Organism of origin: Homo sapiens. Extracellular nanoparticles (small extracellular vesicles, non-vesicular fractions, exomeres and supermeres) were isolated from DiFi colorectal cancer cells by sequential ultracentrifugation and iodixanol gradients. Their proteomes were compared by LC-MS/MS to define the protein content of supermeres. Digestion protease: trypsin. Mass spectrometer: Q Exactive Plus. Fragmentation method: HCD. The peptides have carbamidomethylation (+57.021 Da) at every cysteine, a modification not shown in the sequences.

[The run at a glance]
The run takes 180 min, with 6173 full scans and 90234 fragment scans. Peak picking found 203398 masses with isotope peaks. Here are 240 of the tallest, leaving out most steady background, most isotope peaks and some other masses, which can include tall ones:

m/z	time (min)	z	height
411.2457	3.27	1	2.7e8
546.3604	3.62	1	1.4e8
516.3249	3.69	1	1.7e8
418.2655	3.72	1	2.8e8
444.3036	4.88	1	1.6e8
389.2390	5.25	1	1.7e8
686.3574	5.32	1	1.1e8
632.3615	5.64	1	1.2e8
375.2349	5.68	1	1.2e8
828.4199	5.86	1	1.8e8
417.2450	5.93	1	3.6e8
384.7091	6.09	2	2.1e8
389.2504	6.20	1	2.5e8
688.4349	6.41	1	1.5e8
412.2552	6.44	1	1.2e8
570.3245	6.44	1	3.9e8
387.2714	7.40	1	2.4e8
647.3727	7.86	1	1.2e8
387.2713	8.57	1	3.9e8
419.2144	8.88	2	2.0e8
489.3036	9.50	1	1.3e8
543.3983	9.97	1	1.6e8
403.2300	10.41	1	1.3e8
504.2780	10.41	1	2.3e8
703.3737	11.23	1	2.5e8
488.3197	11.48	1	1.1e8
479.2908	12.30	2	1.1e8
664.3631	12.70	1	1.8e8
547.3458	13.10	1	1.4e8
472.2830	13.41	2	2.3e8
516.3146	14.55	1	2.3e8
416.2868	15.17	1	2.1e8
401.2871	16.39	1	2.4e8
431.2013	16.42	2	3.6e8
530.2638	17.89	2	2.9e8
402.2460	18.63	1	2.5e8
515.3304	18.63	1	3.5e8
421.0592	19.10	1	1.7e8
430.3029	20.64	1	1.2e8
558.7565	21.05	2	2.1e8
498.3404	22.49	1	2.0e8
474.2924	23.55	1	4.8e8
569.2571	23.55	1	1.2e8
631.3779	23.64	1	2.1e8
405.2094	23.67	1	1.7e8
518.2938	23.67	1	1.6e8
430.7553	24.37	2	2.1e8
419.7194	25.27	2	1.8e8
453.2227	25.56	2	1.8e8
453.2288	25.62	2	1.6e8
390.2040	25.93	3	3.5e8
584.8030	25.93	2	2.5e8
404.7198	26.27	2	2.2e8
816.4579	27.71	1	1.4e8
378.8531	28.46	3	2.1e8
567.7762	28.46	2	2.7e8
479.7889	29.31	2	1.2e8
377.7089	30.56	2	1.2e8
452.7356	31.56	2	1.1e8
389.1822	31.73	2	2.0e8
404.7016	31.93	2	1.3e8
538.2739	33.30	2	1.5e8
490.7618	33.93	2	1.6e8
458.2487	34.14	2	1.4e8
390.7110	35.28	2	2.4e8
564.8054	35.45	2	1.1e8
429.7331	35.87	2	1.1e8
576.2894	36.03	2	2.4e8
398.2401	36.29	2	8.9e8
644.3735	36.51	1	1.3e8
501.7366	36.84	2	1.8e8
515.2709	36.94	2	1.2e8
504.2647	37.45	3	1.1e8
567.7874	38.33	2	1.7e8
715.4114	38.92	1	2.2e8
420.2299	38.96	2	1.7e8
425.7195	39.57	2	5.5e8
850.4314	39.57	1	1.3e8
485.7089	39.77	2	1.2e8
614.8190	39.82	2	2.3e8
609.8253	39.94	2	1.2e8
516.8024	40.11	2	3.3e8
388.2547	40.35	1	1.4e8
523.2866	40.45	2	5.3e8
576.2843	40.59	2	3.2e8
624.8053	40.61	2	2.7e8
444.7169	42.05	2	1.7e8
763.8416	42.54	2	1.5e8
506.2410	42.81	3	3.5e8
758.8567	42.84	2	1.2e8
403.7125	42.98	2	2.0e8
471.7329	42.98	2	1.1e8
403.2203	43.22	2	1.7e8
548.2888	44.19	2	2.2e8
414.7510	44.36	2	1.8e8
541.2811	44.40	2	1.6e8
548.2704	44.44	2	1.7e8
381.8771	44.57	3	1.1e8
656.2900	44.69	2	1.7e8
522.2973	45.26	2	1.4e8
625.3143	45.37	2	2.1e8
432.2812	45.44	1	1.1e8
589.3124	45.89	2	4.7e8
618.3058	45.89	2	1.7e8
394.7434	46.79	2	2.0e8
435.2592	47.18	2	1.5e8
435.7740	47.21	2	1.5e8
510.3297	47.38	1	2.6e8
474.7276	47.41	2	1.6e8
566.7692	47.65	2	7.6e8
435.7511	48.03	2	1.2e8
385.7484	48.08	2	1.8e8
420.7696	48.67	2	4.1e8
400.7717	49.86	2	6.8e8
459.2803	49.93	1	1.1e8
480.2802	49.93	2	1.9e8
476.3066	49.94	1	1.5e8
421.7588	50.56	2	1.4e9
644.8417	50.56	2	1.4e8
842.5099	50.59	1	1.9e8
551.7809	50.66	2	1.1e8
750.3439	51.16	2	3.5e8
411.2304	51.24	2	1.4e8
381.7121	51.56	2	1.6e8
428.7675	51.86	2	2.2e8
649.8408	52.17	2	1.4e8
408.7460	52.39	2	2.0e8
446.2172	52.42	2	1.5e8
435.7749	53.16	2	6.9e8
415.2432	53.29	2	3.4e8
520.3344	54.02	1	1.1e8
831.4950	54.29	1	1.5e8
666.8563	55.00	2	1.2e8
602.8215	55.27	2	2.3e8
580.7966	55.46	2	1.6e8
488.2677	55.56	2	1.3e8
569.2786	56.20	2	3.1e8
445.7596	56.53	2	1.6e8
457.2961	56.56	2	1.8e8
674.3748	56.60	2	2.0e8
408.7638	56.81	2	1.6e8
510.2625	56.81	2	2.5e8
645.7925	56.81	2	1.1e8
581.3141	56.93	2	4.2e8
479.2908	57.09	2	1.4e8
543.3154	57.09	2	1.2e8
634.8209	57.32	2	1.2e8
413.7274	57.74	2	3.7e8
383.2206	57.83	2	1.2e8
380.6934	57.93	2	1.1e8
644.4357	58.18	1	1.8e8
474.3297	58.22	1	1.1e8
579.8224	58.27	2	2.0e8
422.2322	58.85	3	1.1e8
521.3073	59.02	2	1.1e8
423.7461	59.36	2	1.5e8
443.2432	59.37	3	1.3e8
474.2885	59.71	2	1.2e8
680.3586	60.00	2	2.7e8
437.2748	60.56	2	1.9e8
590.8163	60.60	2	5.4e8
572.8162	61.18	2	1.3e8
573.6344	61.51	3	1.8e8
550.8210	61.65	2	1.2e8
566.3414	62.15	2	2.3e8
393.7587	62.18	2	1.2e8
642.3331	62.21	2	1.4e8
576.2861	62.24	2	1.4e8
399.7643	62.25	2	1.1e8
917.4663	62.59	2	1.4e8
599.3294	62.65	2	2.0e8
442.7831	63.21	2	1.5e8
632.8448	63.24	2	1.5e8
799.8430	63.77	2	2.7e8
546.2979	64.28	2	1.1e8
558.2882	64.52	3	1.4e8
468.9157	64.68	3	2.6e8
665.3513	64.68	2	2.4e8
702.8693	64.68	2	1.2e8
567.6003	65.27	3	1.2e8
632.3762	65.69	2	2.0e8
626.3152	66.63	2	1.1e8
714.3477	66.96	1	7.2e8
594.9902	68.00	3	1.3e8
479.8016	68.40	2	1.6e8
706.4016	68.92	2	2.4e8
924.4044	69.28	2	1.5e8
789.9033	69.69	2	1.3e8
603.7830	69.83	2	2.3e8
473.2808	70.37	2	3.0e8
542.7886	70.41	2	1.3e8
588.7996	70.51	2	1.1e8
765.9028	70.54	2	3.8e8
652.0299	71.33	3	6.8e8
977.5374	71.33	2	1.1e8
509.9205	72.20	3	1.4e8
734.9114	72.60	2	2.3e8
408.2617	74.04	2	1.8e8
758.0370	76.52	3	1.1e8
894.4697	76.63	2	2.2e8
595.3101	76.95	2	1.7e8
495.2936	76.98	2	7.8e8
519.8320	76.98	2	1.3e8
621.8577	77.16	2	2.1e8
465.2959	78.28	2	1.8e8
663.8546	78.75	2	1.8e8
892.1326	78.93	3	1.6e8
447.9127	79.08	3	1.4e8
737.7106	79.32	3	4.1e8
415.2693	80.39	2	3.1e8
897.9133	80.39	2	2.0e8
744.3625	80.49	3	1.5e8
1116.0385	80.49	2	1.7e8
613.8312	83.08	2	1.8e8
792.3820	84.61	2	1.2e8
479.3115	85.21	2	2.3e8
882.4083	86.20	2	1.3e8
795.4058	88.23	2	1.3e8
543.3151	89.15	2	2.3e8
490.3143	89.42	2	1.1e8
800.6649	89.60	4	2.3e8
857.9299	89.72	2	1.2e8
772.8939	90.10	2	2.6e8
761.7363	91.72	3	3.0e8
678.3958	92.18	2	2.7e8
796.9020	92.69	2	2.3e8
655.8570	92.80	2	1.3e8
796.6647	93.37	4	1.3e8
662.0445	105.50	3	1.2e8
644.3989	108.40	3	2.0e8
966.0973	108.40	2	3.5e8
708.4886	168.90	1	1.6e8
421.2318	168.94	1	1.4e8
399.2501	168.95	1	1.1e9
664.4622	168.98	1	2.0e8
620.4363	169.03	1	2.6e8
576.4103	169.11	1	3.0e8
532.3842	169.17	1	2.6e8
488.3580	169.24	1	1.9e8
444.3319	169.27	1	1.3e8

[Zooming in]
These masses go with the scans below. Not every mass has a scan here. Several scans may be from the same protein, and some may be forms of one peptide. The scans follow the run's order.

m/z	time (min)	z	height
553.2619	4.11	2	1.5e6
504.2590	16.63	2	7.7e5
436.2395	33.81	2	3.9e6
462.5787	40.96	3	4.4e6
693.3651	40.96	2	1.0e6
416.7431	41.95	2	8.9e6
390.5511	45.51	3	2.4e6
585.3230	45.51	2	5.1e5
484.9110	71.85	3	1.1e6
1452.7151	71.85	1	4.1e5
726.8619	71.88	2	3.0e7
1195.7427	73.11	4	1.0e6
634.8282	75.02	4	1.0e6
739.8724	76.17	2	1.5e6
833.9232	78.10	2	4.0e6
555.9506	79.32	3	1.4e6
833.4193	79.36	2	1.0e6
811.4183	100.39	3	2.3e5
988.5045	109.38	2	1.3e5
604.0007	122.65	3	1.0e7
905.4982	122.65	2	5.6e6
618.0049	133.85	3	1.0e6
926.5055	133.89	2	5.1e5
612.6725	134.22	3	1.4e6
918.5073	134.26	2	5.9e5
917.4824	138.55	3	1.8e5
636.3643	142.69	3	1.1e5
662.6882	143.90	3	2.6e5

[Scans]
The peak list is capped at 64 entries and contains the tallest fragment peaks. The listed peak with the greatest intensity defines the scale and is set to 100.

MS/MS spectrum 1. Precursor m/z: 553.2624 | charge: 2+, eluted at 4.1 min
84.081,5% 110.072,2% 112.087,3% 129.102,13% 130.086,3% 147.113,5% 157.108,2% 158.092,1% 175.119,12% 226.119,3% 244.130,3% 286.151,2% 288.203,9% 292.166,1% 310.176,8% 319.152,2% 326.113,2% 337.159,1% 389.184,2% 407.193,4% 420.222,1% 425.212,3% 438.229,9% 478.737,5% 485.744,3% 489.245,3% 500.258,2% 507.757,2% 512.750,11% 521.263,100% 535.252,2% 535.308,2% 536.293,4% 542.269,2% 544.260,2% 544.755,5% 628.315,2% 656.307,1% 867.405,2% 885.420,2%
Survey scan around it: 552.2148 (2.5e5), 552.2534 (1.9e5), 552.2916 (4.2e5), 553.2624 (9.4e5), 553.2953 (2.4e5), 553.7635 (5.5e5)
Hits:
- RQQENM(ox)QR - fairly confident
Peak annotations: 112.087 imm(R-NH3), 157.108 y_1-H2O, 158.092 y_1-NH3, 175.119 y_1, 286.151 y_2-NH3, 500.258 y_4-CH4SO, 521.263 prec-CH4SO^2, 542.269 b_4, 544.260 prec-H2O^2, 544.755 prec-NH3^2, 628.315 a_5, 656.307 b_5, 867.405 b_7-CH4SO, 885.420 y_7-CH4SO

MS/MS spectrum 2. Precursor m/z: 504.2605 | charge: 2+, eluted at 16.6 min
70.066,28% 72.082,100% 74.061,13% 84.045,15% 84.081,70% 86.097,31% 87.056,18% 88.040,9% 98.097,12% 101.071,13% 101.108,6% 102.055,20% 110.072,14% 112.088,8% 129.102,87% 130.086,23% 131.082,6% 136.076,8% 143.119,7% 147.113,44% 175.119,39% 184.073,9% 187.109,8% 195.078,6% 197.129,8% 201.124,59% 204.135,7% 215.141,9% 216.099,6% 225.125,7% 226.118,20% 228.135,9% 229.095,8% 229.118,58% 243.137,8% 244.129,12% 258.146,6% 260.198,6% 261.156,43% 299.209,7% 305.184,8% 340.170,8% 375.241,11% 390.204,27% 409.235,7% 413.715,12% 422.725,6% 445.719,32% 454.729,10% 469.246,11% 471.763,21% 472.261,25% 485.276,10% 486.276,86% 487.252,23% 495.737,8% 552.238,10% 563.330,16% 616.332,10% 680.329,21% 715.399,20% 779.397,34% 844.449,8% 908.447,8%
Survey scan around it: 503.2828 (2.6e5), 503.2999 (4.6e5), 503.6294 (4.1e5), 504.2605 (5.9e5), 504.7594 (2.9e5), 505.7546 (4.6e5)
Hits:
- VEVKEM(ox)EK - confident
Peak annotations: 72.082 imm(V), 84.045 imm(E-H2O), 84.081 imm(K-NH3), 101.108 imm(K), 102.055 imm(E), 129.102 y_1-H2O, 130.086 y_1-NH3, 147.113 y_1, 201.124 a_2, 229.118 b_2, 258.146 y_2-H2O, 390.204 y_6^2, 422.725 y_7-CH4SO^2, 445.719 y_7-H2O^2, 454.729 y_7^2, 472.261 prec-CH4SO^2, 495.737 prec-NH3^2, 552.238 y_4, 616.332 y_5-CH4SO, 680.329 y_5, 715.399 y_6-CH4SO, 779.397 y_6, 908.447 y_7

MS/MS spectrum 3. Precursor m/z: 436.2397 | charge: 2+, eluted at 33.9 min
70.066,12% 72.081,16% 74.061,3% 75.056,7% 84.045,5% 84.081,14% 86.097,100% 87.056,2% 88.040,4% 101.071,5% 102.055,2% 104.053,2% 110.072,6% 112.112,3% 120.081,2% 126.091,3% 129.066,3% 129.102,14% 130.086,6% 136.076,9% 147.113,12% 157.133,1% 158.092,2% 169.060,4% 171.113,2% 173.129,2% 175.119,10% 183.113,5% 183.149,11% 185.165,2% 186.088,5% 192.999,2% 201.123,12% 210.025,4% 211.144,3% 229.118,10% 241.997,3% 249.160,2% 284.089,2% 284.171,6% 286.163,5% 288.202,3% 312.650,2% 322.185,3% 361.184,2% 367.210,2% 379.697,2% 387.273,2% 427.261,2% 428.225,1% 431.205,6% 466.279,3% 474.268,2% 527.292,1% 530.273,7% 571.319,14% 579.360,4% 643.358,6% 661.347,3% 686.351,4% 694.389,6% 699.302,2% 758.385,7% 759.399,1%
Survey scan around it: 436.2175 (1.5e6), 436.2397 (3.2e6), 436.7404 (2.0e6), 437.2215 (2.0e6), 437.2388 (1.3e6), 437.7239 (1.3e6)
Hits:
- LDIVM(ox)HK - confident
Peak annotations: 72.081 imm(V), 84.081 imm(K-NH3), 86.097 imm(L/I), 88.040 imm(D), 104.053 imm(M), 110.072 imm(H), 129.102 y_1-H2O, 130.086 y_1-NH3, 147.113 y_1, 201.123 a_2, 229.118 b_2, 284.171 y_2, 322.185 y_5^2, 367.210 y_3-CH4SO, 379.697 y_6^2, 431.205 y_3, 466.279 y_4-CH4SO, 530.273 y_4, 579.360 y_5-CH4SO, 643.358 y_5, 694.389 y_6-CH4SO, 758.385 y_6

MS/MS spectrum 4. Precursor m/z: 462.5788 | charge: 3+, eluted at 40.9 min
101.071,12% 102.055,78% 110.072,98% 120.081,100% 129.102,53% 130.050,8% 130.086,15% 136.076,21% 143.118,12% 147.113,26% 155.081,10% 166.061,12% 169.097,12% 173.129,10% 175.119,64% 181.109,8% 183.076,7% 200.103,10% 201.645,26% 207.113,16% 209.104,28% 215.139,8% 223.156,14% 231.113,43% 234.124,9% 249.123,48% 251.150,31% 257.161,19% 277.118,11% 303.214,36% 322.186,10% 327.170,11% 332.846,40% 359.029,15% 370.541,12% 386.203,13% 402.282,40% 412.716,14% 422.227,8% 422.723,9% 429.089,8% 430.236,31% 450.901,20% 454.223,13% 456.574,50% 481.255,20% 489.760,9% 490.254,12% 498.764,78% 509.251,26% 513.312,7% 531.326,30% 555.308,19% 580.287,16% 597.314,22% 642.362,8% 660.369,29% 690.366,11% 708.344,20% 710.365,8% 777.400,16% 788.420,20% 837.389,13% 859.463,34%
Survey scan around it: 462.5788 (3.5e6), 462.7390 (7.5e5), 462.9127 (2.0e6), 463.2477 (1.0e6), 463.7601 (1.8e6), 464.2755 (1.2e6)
Hits:
- EFLHAQEEVKR - confident
Peak annotations: 101.071 imm(Q), 102.055 a_1, 110.072 imm(H), 120.081 imm(F), 175.119 y_1, 181.109 int. HA-CO, 200.103 int. AQ, 201.645 y_3^2, 209.104 int. HA, 223.156 int. LH-CO, 249.123 a_2, 251.150 int. LH, 257.161 y_4-H2O^2, 277.118 b_2, 303.214 y_2, 322.186 int. LHA, 332.846 y_8^3, 370.541 y_9^3, 386.203 y_6-NH3^2, 402.282 y_3, 430.236 y_7^2, 456.574 prec-H2O^3, 489.760 y_8-H2O^2, 490.254 y_8-NH3^2, 498.764 y_8^2, 509.251 b_4-H2O, 513.312 y_4-H2O, 531.326 y_4, 555.308 y_9^2, 580.287 b_5-H2O, 642.362 y_5-H2O, 660.369 y_5, 708.344 b_6-H2O, 788.420 y_6, 837.389 b_7-H2O, 859.463 y_7

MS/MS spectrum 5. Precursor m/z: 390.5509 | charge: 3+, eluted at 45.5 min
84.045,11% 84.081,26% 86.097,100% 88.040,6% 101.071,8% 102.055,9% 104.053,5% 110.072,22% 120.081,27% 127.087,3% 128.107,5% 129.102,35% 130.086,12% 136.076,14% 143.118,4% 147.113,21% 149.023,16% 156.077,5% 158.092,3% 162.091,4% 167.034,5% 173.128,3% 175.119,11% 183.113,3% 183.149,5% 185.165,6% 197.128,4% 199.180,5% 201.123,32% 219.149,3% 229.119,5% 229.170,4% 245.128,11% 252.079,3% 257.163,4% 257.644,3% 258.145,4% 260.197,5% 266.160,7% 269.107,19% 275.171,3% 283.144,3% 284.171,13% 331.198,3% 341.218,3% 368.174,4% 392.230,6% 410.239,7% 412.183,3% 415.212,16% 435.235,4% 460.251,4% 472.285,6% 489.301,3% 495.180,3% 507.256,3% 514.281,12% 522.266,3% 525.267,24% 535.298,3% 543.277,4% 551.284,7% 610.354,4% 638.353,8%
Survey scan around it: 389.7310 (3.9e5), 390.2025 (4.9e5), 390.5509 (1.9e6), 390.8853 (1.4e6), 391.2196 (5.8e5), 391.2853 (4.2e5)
Hits:
- EGKLDIVMHK - confident
Peak annotations: 84.045 imm(E-H2O), 84.081 imm(K-NH3), 86.097 imm(L/I), 88.040 imm(D), 102.055 a_1, 104.053 imm(M), 110.072 imm(H), 129.102 y_1-H2O, 130.086 y_1-NH3, 147.113 y_1, 201.123 int. LD-CO, 229.119 int. LD, 257.644 y_4^2, 266.160 y_2-H2O, 269.107 int. MH, 284.171 y_2, 368.174 int. VMH, 410.239 b_4-H2O, 415.212 y_3, 514.281 y_4, 525.267 b_5-H2O, 543.277 b_5, 638.353 b_6-H2O

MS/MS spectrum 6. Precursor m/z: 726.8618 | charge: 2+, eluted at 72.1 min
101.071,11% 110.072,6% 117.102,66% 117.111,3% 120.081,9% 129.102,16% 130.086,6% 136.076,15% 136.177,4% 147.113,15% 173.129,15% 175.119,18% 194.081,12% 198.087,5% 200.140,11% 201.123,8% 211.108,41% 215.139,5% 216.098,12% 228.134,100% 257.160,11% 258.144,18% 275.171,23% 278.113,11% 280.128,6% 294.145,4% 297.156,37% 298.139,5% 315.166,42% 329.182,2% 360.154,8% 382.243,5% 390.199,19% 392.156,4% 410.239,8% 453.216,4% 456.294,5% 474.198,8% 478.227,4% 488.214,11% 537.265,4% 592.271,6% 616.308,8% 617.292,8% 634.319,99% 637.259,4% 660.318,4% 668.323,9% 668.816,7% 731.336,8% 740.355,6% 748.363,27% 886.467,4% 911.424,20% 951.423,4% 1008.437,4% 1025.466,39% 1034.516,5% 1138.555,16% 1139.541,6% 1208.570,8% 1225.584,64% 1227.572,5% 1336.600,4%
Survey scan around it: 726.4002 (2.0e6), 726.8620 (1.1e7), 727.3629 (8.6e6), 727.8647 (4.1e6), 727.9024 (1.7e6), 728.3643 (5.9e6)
Hits:
- VQSINYNPFDQK - confident
Peak annotations: 101.071 imm(Q), 120.081 imm(F), 129.102 y_1-H2O, 130.086 y_1-NH3, 136.076 imm(Y), 147.113 y_1, 173.129 int. SI-CO, 198.087 int. QS-H2O, 200.140 a_2, 201.123 int. SI, 211.108 b_2-NH3, 216.098 int. QS, 228.134 b_2, 257.160 y_2-H2O, 258.144 y_2-NH3, 275.171 y_2, 278.113 int. NY, 297.156 b_3-H2O, 298.139 b_3-NH3, 315.166 b_3, 329.182 int. QSI, 360.154 int. PFD, 390.199 y_3, 392.156 int. NYN, 410.239 b_4-H2O, 474.198 int. NPFD, 478.227 int. SINY, 488.214 int. PFDQ, 537.265 y_4, 616.308 y_5-H2O, 617.292 y_5-NH3, 634.319 y_5, 668.323 y_11-H2O^2, 668.816 y_11-NH3^2, 731.336 y_6-NH3, 748.363 y_6, 911.424 y_7, 1008.437 y_8-NH3, 1025.466 y_8, 1138.555 y_9, 1225.584 y_10

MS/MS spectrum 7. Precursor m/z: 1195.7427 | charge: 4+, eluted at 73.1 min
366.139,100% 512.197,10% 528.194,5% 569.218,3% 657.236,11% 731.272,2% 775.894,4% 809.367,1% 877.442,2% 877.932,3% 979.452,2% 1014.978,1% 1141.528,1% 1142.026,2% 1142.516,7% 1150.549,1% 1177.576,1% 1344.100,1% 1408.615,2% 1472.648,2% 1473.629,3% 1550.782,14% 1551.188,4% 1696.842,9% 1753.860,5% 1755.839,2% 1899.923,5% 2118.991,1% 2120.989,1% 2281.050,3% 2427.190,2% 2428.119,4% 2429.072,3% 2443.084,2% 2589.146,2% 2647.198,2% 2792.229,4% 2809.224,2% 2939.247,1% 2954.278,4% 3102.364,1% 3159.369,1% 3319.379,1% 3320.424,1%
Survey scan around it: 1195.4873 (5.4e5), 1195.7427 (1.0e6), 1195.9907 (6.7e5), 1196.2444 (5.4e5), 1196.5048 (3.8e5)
Hits: no peptide assigned

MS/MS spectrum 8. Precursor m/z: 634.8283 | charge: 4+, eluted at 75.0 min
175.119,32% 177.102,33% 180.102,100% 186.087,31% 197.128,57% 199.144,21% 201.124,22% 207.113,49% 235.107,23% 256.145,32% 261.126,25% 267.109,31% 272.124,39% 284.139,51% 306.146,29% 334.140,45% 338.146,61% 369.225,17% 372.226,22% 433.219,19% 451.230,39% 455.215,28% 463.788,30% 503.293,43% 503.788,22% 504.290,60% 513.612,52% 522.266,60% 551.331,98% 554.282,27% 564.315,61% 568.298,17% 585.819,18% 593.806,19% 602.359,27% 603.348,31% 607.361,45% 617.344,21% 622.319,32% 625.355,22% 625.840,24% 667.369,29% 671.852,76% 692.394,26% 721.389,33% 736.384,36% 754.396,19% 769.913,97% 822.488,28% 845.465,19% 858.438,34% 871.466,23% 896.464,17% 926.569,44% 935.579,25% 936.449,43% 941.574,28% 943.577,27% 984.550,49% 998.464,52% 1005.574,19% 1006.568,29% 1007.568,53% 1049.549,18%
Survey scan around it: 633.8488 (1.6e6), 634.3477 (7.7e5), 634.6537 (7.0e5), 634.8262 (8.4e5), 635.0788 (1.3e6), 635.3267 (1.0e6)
Hits:
- VPLEDLSEDPVVGHLGTSTEEGKK - fairly confident
Peak annotations: 197.128 b_2, 455.215 int. PLED, 513.612 y_15^3, 554.282 b_5, 568.298 int. PLEDL, 593.806 y_11^2, 622.319 y_12^2, 667.369 b_6, 671.852 y_13^2, 721.389 y_14^2, 736.384 b_7-H2O, 754.396 b_7, 769.913 y_15^2, 998.464 b_9, 1049.549 y_10

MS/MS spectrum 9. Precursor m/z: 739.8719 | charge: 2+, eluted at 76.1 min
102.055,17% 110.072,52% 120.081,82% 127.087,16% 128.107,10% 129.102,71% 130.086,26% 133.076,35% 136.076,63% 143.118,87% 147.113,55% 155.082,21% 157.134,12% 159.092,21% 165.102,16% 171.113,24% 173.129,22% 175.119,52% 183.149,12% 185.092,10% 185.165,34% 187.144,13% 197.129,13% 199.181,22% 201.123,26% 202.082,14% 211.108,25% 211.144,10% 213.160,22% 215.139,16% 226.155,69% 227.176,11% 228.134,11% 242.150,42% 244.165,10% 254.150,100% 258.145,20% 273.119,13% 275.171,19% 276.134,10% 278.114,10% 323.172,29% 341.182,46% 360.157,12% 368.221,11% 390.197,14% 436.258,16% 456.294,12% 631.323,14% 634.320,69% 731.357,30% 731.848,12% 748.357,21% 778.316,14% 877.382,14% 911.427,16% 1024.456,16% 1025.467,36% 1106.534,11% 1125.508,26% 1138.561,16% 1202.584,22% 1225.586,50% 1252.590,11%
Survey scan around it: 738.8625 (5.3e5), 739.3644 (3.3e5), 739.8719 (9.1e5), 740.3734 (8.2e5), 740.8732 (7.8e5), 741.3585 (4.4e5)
Compared with scan 6, the neutral mass is about 26.02 Da heavier. Shared peaks include that scan's y_2, y_3, y_5, y_6, y_7, y_8, y_9 and y_10. Shifted by that mass: that scan's b_2 to 254.150, b_3 to 341.182.
Hits:
- (+26)-VQSINYNPFDQK - fairly confident
Peak annotations: 120.081 imm(F), 129.102 y_1-H2O, 130.086 y_1-NH3, 136.076 imm(Y), 147.113 y_1, 173.129 int. SI-CO, 201.123 int. SI, 226.155 a_2, 228.134 int. IN, 254.150 b_2, 258.145 y_2-NH3, 275.171 y_2, 278.114 int. NY, 323.172 b_3-H2O, 341.182 b_3, 360.157 int. PFD, 390.197 y_3, 436.258 b_4-H2O, 634.320 y_5, 731.357 prec-NH3^2, 748.357 y_6, 911.427 y_7, 1025.467 y_8, 1138.561 y_9, 1225.586 y_10

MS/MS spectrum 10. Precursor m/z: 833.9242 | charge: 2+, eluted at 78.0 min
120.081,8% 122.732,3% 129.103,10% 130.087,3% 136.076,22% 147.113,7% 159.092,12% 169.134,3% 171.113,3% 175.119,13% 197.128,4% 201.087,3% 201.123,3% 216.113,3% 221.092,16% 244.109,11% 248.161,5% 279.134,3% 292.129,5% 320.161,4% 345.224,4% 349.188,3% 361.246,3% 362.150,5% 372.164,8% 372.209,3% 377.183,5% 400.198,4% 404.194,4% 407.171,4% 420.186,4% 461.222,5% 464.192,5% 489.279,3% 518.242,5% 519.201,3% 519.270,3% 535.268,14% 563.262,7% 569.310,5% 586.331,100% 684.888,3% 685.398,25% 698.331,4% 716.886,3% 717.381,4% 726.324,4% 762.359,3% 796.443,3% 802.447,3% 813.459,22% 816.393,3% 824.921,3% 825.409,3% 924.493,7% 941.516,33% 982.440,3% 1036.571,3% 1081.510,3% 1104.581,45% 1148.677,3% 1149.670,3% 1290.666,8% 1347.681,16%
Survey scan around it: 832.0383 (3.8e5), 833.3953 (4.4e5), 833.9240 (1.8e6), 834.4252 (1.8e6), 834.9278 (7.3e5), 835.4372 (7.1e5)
Hits: not identified

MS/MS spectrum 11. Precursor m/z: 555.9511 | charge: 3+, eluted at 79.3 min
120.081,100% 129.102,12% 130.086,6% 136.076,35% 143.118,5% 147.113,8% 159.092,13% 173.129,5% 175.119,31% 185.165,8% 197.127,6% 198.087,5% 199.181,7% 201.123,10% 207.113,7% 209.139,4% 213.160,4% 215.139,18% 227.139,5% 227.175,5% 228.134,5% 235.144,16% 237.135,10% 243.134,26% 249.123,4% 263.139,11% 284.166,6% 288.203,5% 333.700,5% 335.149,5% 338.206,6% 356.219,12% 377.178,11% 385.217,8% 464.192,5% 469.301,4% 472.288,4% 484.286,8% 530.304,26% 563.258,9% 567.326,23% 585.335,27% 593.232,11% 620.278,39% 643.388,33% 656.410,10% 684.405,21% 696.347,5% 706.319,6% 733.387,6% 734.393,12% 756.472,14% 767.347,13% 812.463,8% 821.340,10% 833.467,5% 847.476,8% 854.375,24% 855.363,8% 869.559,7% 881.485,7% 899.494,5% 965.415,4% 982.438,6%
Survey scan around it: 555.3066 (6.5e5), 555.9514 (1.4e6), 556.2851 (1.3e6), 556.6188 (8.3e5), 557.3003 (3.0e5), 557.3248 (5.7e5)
Hits:
- RLDVTVQSFGWSDR - confident
Peak annotations: 120.081 imm(F), 159.092 imm(W), 173.129 int. VT-CO, 175.119 y_1, 201.123 int. VT, 228.134 int. VQ, 284.166 b_5-H2O^2, 333.700 b_6-H2O^2, 377.178 y_3, 385.217 b_3, 484.286 b_4, 563.258 y_4, 567.326 b_5-H2O, 585.335 b_5, 620.278 y_5, 656.410 a_6, 684.405 b_6, 767.347 y_6, 812.463 b_7, 854.375 y_7, 881.485 b_8-H2O, 899.494 b_8, 965.415 y_8-NH3, 982.438 y_8

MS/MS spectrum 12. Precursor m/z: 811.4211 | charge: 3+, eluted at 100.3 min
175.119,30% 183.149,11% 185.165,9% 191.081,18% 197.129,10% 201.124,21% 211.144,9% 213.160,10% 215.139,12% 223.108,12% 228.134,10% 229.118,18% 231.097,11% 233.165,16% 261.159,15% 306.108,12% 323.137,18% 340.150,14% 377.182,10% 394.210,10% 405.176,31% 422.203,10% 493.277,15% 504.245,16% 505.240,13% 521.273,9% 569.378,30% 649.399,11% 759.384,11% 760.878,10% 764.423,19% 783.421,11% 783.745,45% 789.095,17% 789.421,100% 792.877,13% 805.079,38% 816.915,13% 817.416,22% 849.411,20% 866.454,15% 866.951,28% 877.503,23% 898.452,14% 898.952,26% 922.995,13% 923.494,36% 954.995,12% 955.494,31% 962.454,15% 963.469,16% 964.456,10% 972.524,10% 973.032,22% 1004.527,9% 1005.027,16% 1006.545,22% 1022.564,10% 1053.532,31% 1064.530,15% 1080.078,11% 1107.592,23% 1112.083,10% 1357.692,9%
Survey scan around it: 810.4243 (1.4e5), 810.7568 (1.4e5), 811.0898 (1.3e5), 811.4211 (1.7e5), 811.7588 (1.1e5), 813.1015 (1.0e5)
Hits:
- IDIM(ox)EKDTISYTELDFELIK - fairly confident
Peak annotations: 201.124 a_2, 229.118 b_2, 422.203 b_7-H2O^2, 649.399 y_5, 764.423 y_6, 877.503 y_7, 898.452 b_8-CH4SO, 962.454 b_8, 1006.545 y_8, 1107.592 y_9, 1357.692 y_11

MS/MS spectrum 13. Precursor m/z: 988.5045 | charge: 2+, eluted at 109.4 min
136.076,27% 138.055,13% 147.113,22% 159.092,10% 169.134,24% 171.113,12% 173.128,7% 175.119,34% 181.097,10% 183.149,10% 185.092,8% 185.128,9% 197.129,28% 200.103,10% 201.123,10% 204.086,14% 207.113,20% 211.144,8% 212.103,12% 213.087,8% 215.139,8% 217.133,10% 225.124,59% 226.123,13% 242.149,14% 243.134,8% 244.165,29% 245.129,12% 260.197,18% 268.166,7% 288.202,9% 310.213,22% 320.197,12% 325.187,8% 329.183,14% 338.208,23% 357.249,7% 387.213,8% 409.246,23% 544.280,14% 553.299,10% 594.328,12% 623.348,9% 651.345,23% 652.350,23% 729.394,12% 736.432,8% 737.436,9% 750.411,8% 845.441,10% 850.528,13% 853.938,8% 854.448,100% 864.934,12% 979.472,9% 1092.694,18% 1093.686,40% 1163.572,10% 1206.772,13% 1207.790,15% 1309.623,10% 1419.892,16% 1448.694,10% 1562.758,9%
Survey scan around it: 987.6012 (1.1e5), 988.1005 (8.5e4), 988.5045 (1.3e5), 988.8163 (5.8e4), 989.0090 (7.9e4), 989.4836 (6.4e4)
Hits:
- (+26)-EGINIFLDGYVPTENLR - tentative
Peak annotations: 136.076 imm(Y), 175.119 y_1, 185.092 a_2, 213.087 b_2, 288.202 y_2, 553.299 b_5, 729.394 y_6, 1163.572 y_10

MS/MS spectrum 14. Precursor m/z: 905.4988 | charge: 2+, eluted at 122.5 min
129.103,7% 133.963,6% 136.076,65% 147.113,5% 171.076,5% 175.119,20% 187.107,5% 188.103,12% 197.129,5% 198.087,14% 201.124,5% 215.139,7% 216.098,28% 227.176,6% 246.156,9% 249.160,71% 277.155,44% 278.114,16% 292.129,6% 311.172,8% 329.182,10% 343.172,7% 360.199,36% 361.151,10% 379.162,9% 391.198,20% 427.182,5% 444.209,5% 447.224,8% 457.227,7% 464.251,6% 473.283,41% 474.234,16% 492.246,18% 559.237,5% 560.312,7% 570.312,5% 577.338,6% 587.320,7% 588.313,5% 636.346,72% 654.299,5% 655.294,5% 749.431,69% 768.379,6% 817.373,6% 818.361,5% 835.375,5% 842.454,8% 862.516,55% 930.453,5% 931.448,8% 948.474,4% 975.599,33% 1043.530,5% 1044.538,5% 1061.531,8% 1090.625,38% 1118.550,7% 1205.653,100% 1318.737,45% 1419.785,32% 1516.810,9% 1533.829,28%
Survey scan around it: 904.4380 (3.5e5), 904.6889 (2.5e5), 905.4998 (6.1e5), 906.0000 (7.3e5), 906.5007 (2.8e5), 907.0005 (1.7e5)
Hits:
- LYNTLDDLLLYINAR - confident
Peak annotations: 136.076 imm(Y), 175.119 y_1, 188.103 int. NT-CO, 197.129 int. TL-H2O, 198.087 int. NT-H2O, 215.139 int. TL, 216.098 int. NT, 227.176 int. LL, 246.156 y_2, 249.160 a_2, 277.155 b_2, 278.114 int. YN, 311.172 int. NTL-H2O, 329.182 int. NTL, 343.172 y_3-NH3, 360.199 y_3, 361.151 int. YNT-H2O, 379.162 int. YNT, 391.198 b_3, 444.209 int. NTLD, 457.227 int. LDDL, 464.251 a_4, 473.283 y_4, 474.234 b_4-H2O, 492.246 b_4, 587.320 b_5-H2O, 636.346 y_5, 749.431 y_6, 817.373 b_7-H2O, 818.361 b_7-NH3, 862.516 y_7, 930.453 b_8-H2O, 931.448 b_8-NH3, 948.474 b_8, 975.599 y_8, 1090.625 y_9, 1205.653 y_10, 1318.737 y_11, 1419.785 y_12, 1516.810 y_13-NH3, 1533.829 y_13

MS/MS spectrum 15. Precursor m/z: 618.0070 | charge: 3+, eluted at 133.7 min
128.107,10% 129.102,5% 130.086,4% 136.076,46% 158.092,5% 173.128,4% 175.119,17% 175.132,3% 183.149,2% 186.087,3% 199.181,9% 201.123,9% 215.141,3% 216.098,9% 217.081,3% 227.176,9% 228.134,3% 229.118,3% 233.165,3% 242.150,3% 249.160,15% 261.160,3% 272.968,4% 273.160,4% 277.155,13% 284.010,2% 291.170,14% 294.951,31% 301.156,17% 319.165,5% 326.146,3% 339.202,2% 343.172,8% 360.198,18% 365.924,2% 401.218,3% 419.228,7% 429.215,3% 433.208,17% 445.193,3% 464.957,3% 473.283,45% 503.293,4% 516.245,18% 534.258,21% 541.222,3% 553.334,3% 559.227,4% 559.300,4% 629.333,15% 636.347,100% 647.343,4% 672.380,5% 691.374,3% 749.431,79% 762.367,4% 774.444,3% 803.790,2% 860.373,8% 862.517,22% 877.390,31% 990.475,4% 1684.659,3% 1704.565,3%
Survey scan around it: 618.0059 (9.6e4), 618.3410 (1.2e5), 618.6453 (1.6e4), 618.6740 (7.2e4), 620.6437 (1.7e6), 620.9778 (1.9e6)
Against scan 14, the neutral mass is about 42.02 Da heavier. The peaks in common include that scan's y_1, y_3, y_4, y_5, y_6 and y_7. Shifted by that mass: that scan's b_2 to 319.165, b_3 to 433.208, b_4 to 534.258, b_8 to 990.475.
Hits:
- (ac)-LYNTLDDLLLYINAR - fairly confident
Peak annotations: 128.107 a_1, 136.076 imm(Y), 158.092 y_1-NH3, 175.119 y_1, 186.087 int. NA, 199.181 int. LL-CO, 201.123 int. LD-CO, 215.141 int. TL, 216.098 int. NT, 227.176 int. LL, 228.134 int. IN, 229.118 int. LD, 249.160 int. LY-CO, 277.155 int. LY, 291.170 a_2, 301.156 b_2-H2O, 319.165 b_2, 343.172 y_3-NH3, 360.198 y_3, 433.208 b_3, 445.193 int. TLDD, 473.283 y_4, 516.245 b_4-H2O, 534.258 b_4, 629.333 b_5-H2O, 636.347 y_5, 647.343 b_5, 749.431 y_6, 762.367 b_6, 860.373 b_7-NH3, 862.517 y_7, 877.390 b_7, 990.475 b_8

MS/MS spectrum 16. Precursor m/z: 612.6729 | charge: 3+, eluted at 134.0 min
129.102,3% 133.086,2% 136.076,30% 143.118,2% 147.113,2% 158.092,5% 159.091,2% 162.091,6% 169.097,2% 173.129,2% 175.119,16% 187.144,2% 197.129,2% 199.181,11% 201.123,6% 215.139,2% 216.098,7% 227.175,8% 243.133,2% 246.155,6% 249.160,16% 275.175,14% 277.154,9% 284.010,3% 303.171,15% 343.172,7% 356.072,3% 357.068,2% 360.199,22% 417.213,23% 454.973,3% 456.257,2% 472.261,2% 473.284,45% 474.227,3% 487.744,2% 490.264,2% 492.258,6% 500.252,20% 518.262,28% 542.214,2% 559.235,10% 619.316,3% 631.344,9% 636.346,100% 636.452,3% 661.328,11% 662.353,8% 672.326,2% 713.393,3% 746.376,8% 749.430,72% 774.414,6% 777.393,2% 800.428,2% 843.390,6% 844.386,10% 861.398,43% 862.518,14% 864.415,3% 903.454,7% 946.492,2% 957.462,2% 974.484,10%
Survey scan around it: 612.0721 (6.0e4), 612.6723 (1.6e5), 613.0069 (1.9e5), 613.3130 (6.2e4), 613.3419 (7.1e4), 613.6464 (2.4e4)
Compared with scan 14, this peptide measures about 26.01 Da heavier. Shared peaks include that scan's y_1, y_2, y_3, y_4, y_5, y_6 and y_7. Moved by the same mass: scan 14's b_2 to 303.171, b_3 to 417.213, b_4 to 518.262, b_8 to 974.484.
Hits:
- (+26)-LYNTLDDLLLYINAR - fairly confident
Peak annotations: 136.076 imm(Y), 158.092 y_1-NH3, 175.119 y_1, 187.144 int. TL-CO, 197.129 int. TL-H2O, 199.181 int. LL-CO, 215.139 int. TL, 216.098 int. NT, 227.175 int. LL, 246.155 y_2, 249.160 int. LY-CO, 275.175 a_2, 277.154 int. LY, 303.171 b_2, 343.172 y_3-NH3, 360.199 y_3, 417.213 b_3, 456.257 y_4-NH3, 473.284 y_4, 490.264 a_4, 500.252 b_4-H2O, 518.262 b_4, 619.316 y_5-NH3, 631.344 b_5, 636.346 y_5, 746.376 b_6, 749.430 y_6, 843.390 b_7-H2O, 861.398 b_7, 862.518 y_7, 946.492 a_8, 957.462 b_8-NH3, 974.484 b_8

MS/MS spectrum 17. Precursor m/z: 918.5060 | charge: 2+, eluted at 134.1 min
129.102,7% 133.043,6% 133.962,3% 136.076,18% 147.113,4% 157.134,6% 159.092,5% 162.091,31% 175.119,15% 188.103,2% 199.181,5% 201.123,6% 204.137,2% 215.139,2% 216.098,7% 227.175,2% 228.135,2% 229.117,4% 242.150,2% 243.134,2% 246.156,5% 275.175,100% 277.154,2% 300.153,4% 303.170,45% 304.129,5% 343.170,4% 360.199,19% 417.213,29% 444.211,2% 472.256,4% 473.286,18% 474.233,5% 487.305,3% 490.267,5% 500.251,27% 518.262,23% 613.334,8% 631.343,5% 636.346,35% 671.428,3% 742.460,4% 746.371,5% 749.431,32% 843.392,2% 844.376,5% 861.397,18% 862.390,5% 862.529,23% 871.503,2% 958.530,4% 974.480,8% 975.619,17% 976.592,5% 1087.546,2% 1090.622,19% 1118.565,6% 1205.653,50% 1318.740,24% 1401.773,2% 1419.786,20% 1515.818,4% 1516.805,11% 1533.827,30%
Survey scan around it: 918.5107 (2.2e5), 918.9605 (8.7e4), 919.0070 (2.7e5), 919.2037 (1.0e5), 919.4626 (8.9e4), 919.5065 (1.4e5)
The same neutral mass as scan 16, in a different charge state and at about the same time. Shared peaks include scan 16's b_7, b_8, y_1, y_2, y_3, y_4, y_5 and y_6.
Hits:
- (+26)-LYNTLDDLLLYINAR - leaning
Peak annotations: 136.076 imm(Y), 175.119 y_1, 188.103 int. NT-CO, 199.181 int. LL-CO, 201.123 int. LD-CO, 215.139 int. TL, 216.098 int. NT, 227.175 int. LL, 228.135 int. IN, 229.117 int. LD, 246.156 y_2, 275.175 a_2, 277.154 int. LY, 303.170 b_2, 343.170 y_3-NH3, 360.199 y_3, 417.213 b_3, 444.211 int. NTLD, 473.286 y_4, 490.267 a_4, 500.251 b_4-H2O, 518.262 b_4, 613.334 b_5-H2O, 631.343 b_5, 636.346 y_5, 746.371 b_6, 749.431 y_6, 843.392 b_7-H2O, 844.376 b_7-NH3, 861.397 b_7, 974.480 b_8, 1090.622 y_9, 1205.653 y_10, 1318.740 y_11, 1401.773 y_12-H2O, 1419.786 y_12, 1515.818 y_13-H2O, 1516.805 y_13-NH3, 1533.827 y_13

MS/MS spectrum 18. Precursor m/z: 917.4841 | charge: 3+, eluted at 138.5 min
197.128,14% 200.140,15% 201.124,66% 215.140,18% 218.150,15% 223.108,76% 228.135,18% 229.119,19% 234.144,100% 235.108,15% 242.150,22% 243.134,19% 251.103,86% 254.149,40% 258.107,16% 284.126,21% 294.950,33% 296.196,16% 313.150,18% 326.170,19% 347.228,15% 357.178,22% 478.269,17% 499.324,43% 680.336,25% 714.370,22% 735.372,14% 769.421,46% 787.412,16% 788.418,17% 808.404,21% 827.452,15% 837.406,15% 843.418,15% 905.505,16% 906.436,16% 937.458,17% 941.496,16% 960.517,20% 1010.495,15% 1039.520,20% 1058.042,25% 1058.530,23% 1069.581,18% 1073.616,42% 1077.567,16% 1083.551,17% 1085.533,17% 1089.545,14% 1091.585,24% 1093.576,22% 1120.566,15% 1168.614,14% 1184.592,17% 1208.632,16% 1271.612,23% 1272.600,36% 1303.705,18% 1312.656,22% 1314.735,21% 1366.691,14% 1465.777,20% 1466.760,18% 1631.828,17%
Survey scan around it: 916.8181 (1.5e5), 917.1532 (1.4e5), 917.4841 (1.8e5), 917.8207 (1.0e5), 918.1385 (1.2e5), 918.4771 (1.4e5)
Hits: no confident match

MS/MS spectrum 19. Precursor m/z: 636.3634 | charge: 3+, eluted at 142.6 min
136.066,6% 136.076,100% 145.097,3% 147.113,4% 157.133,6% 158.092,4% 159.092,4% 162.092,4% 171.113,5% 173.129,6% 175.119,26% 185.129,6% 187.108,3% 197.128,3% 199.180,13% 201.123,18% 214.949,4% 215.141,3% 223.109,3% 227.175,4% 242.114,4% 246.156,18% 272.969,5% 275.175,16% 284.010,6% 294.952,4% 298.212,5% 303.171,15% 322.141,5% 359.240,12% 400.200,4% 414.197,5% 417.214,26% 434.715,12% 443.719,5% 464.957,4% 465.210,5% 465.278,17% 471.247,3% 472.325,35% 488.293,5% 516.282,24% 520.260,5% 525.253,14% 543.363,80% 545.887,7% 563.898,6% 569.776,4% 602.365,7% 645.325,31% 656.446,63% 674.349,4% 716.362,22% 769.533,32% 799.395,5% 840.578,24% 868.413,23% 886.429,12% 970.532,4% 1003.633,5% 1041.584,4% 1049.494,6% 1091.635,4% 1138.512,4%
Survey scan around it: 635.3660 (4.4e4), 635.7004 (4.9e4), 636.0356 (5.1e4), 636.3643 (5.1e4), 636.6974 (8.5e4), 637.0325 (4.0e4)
Hits:
- (+26)-LYNVEATSYALLALLAR - fairly confident
Peak annotations: 136.076 imm(Y), 157.133 int. AL-CO, 158.092 y_1-NH3, 175.119 y_1, 185.129 int. AL, 199.180 int. LL-CO, 227.175 int. LL, 246.156 y_2, 275.175 a_2, 298.212 int. ALL, 303.171 b_2, 322.141 int. SYA, 359.240 y_3, 414.197 int. NVEA, 417.214 b_3, 472.325 y_4, 516.282 b_4, 543.363 y_5, 645.325 b_5, 656.446 y_6, 716.362 b_6, 769.533 y_7, 799.395 b_7-H2O, 886.429 b_8-H2O, 1003.633 y_9, 1049.494 b_9-H2O

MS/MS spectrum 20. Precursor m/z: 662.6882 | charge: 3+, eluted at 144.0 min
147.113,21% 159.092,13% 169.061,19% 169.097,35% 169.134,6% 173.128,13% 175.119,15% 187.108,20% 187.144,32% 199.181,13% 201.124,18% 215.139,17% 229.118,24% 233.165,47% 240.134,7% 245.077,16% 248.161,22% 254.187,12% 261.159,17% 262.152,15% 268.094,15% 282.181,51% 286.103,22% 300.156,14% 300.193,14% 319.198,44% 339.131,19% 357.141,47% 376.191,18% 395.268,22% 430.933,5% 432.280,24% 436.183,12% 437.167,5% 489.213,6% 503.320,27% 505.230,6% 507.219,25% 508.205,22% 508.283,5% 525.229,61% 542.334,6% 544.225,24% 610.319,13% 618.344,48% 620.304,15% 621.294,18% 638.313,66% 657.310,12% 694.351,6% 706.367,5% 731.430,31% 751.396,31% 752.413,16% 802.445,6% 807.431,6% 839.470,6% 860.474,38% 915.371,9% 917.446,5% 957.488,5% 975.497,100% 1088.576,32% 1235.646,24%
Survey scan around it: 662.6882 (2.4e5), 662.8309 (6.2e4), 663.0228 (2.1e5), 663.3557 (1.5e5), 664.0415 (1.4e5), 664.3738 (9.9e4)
Hits:
- (ac)-ENAPAIIFIDEIDAIATK - fairly confident
Peak annotations: 147.113 y_1, 169.097 int. AP, 201.124 int. ID-CO, 229.118 int. ID, 233.165 int. IF-CO, 240.134 int. APA, 245.077 int. DE, 248.161 y_2, 261.159 int. IF, 268.094 b_2-H2O, 282.181 int. PAI, 286.103 b_2, 300.156 int. IDA, 319.198 y_3, 339.131 b_3-H2O, 357.141 b_3, 395.268 int. PAII, 432.280 y_4, 436.183 b_4-H2O, 437.167 b_4-NH3, 503.320 y_5, 505.230 int. FIDE, 507.219 b_5-H2O, 508.205 b_5-NH3, 525.229 b_5, 542.334 int. PAIIF, 610.319 a_6, 618.344 y_6, 620.304 b_6-H2O, 621.294 b_6-NH3, 638.313 b_6, 731.430 y_7, 751.396 b_7, 860.474 y_8, 957.488 y_9-H2O, 975.497 y_9, 1088.576 y_10, 1235.646 y_11

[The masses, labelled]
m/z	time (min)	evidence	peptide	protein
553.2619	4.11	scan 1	RQQENM(ox)QR	EIF3H
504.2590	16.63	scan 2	VEVKEM(ox)EK	OLFM4
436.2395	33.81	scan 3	LDIVM(ox)HK	OLFM4
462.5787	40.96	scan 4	EFLHAQEEVKR	PSMC4
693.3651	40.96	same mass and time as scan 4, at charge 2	EFLHAQEEVKR	PSMC4
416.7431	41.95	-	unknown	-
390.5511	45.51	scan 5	EGKLDIVMHK	OLFM4
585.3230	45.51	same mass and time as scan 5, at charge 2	EGKLDIVMHK	OLFM4
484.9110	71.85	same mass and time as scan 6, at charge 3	VQSINYNPFDQK	OLFM4
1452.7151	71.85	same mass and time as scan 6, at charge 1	VQSINYNPFDQK	OLFM4
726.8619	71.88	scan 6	VQSINYNPFDQK	OLFM4
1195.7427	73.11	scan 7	unknown	-
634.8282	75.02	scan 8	VPLEDLSEDPVVGHLGTSTEEGKK	METTL1
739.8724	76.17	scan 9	(+26)-VQSINYNPFDQK	OLFM4
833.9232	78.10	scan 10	unknown	-
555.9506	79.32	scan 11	RLDVTVQSFGWSDR	FAM98B (or a close relative)
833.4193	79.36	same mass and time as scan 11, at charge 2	RLDVTVQSFGWSDR	FAM98B (or a close relative)
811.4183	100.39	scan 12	IDIM(ox)EKDTISYTELDFELIK	OLFM4
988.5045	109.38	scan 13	(+26)-EGINIFLDGYVPTENLR (only a guess)	ABCE1, if the peptide is right
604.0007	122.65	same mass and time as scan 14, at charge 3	LYNTLDDLLLYINAR	OLFM4
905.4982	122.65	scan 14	LYNTLDDLLLYINAR	OLFM4
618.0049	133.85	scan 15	(ac)-LYNTLDDLLLYINAR	OLFM4
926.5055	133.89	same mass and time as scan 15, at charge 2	(ac)-LYNTLDDLLLYINAR	OLFM4
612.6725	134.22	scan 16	(+26)-LYNTLDDLLLYINAR	OLFM4
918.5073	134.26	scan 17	(+26)-LYNTLDDLLLYINAR (uncertain)	OLFM4, if the peptide is right
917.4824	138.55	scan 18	unknown	-
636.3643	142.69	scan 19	(+26)-LYNVEATSYALLALLAR	C3 of Bos taurus, a contaminant
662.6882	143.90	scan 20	(ac)-ENAPAIIFIDEIDAIATK	PSMC4

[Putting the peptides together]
- Scans 2, 3, 5, 6, 9, 12, 14, 15 and 16: 6 peptides of Olfactomedin-4 (OLFM4, Q6UX06). These scans cover residues 141-168, 305-319, 464-473 and 478-489 of its 510 residues. Scan 17 may belong here too.
- Scans 4 and 20: 2 peptides of 26S proteasome regulatory subunit 6B (PSMC4, P43686). These scans cover residues 71-81 and 256-273 of its 418 residues.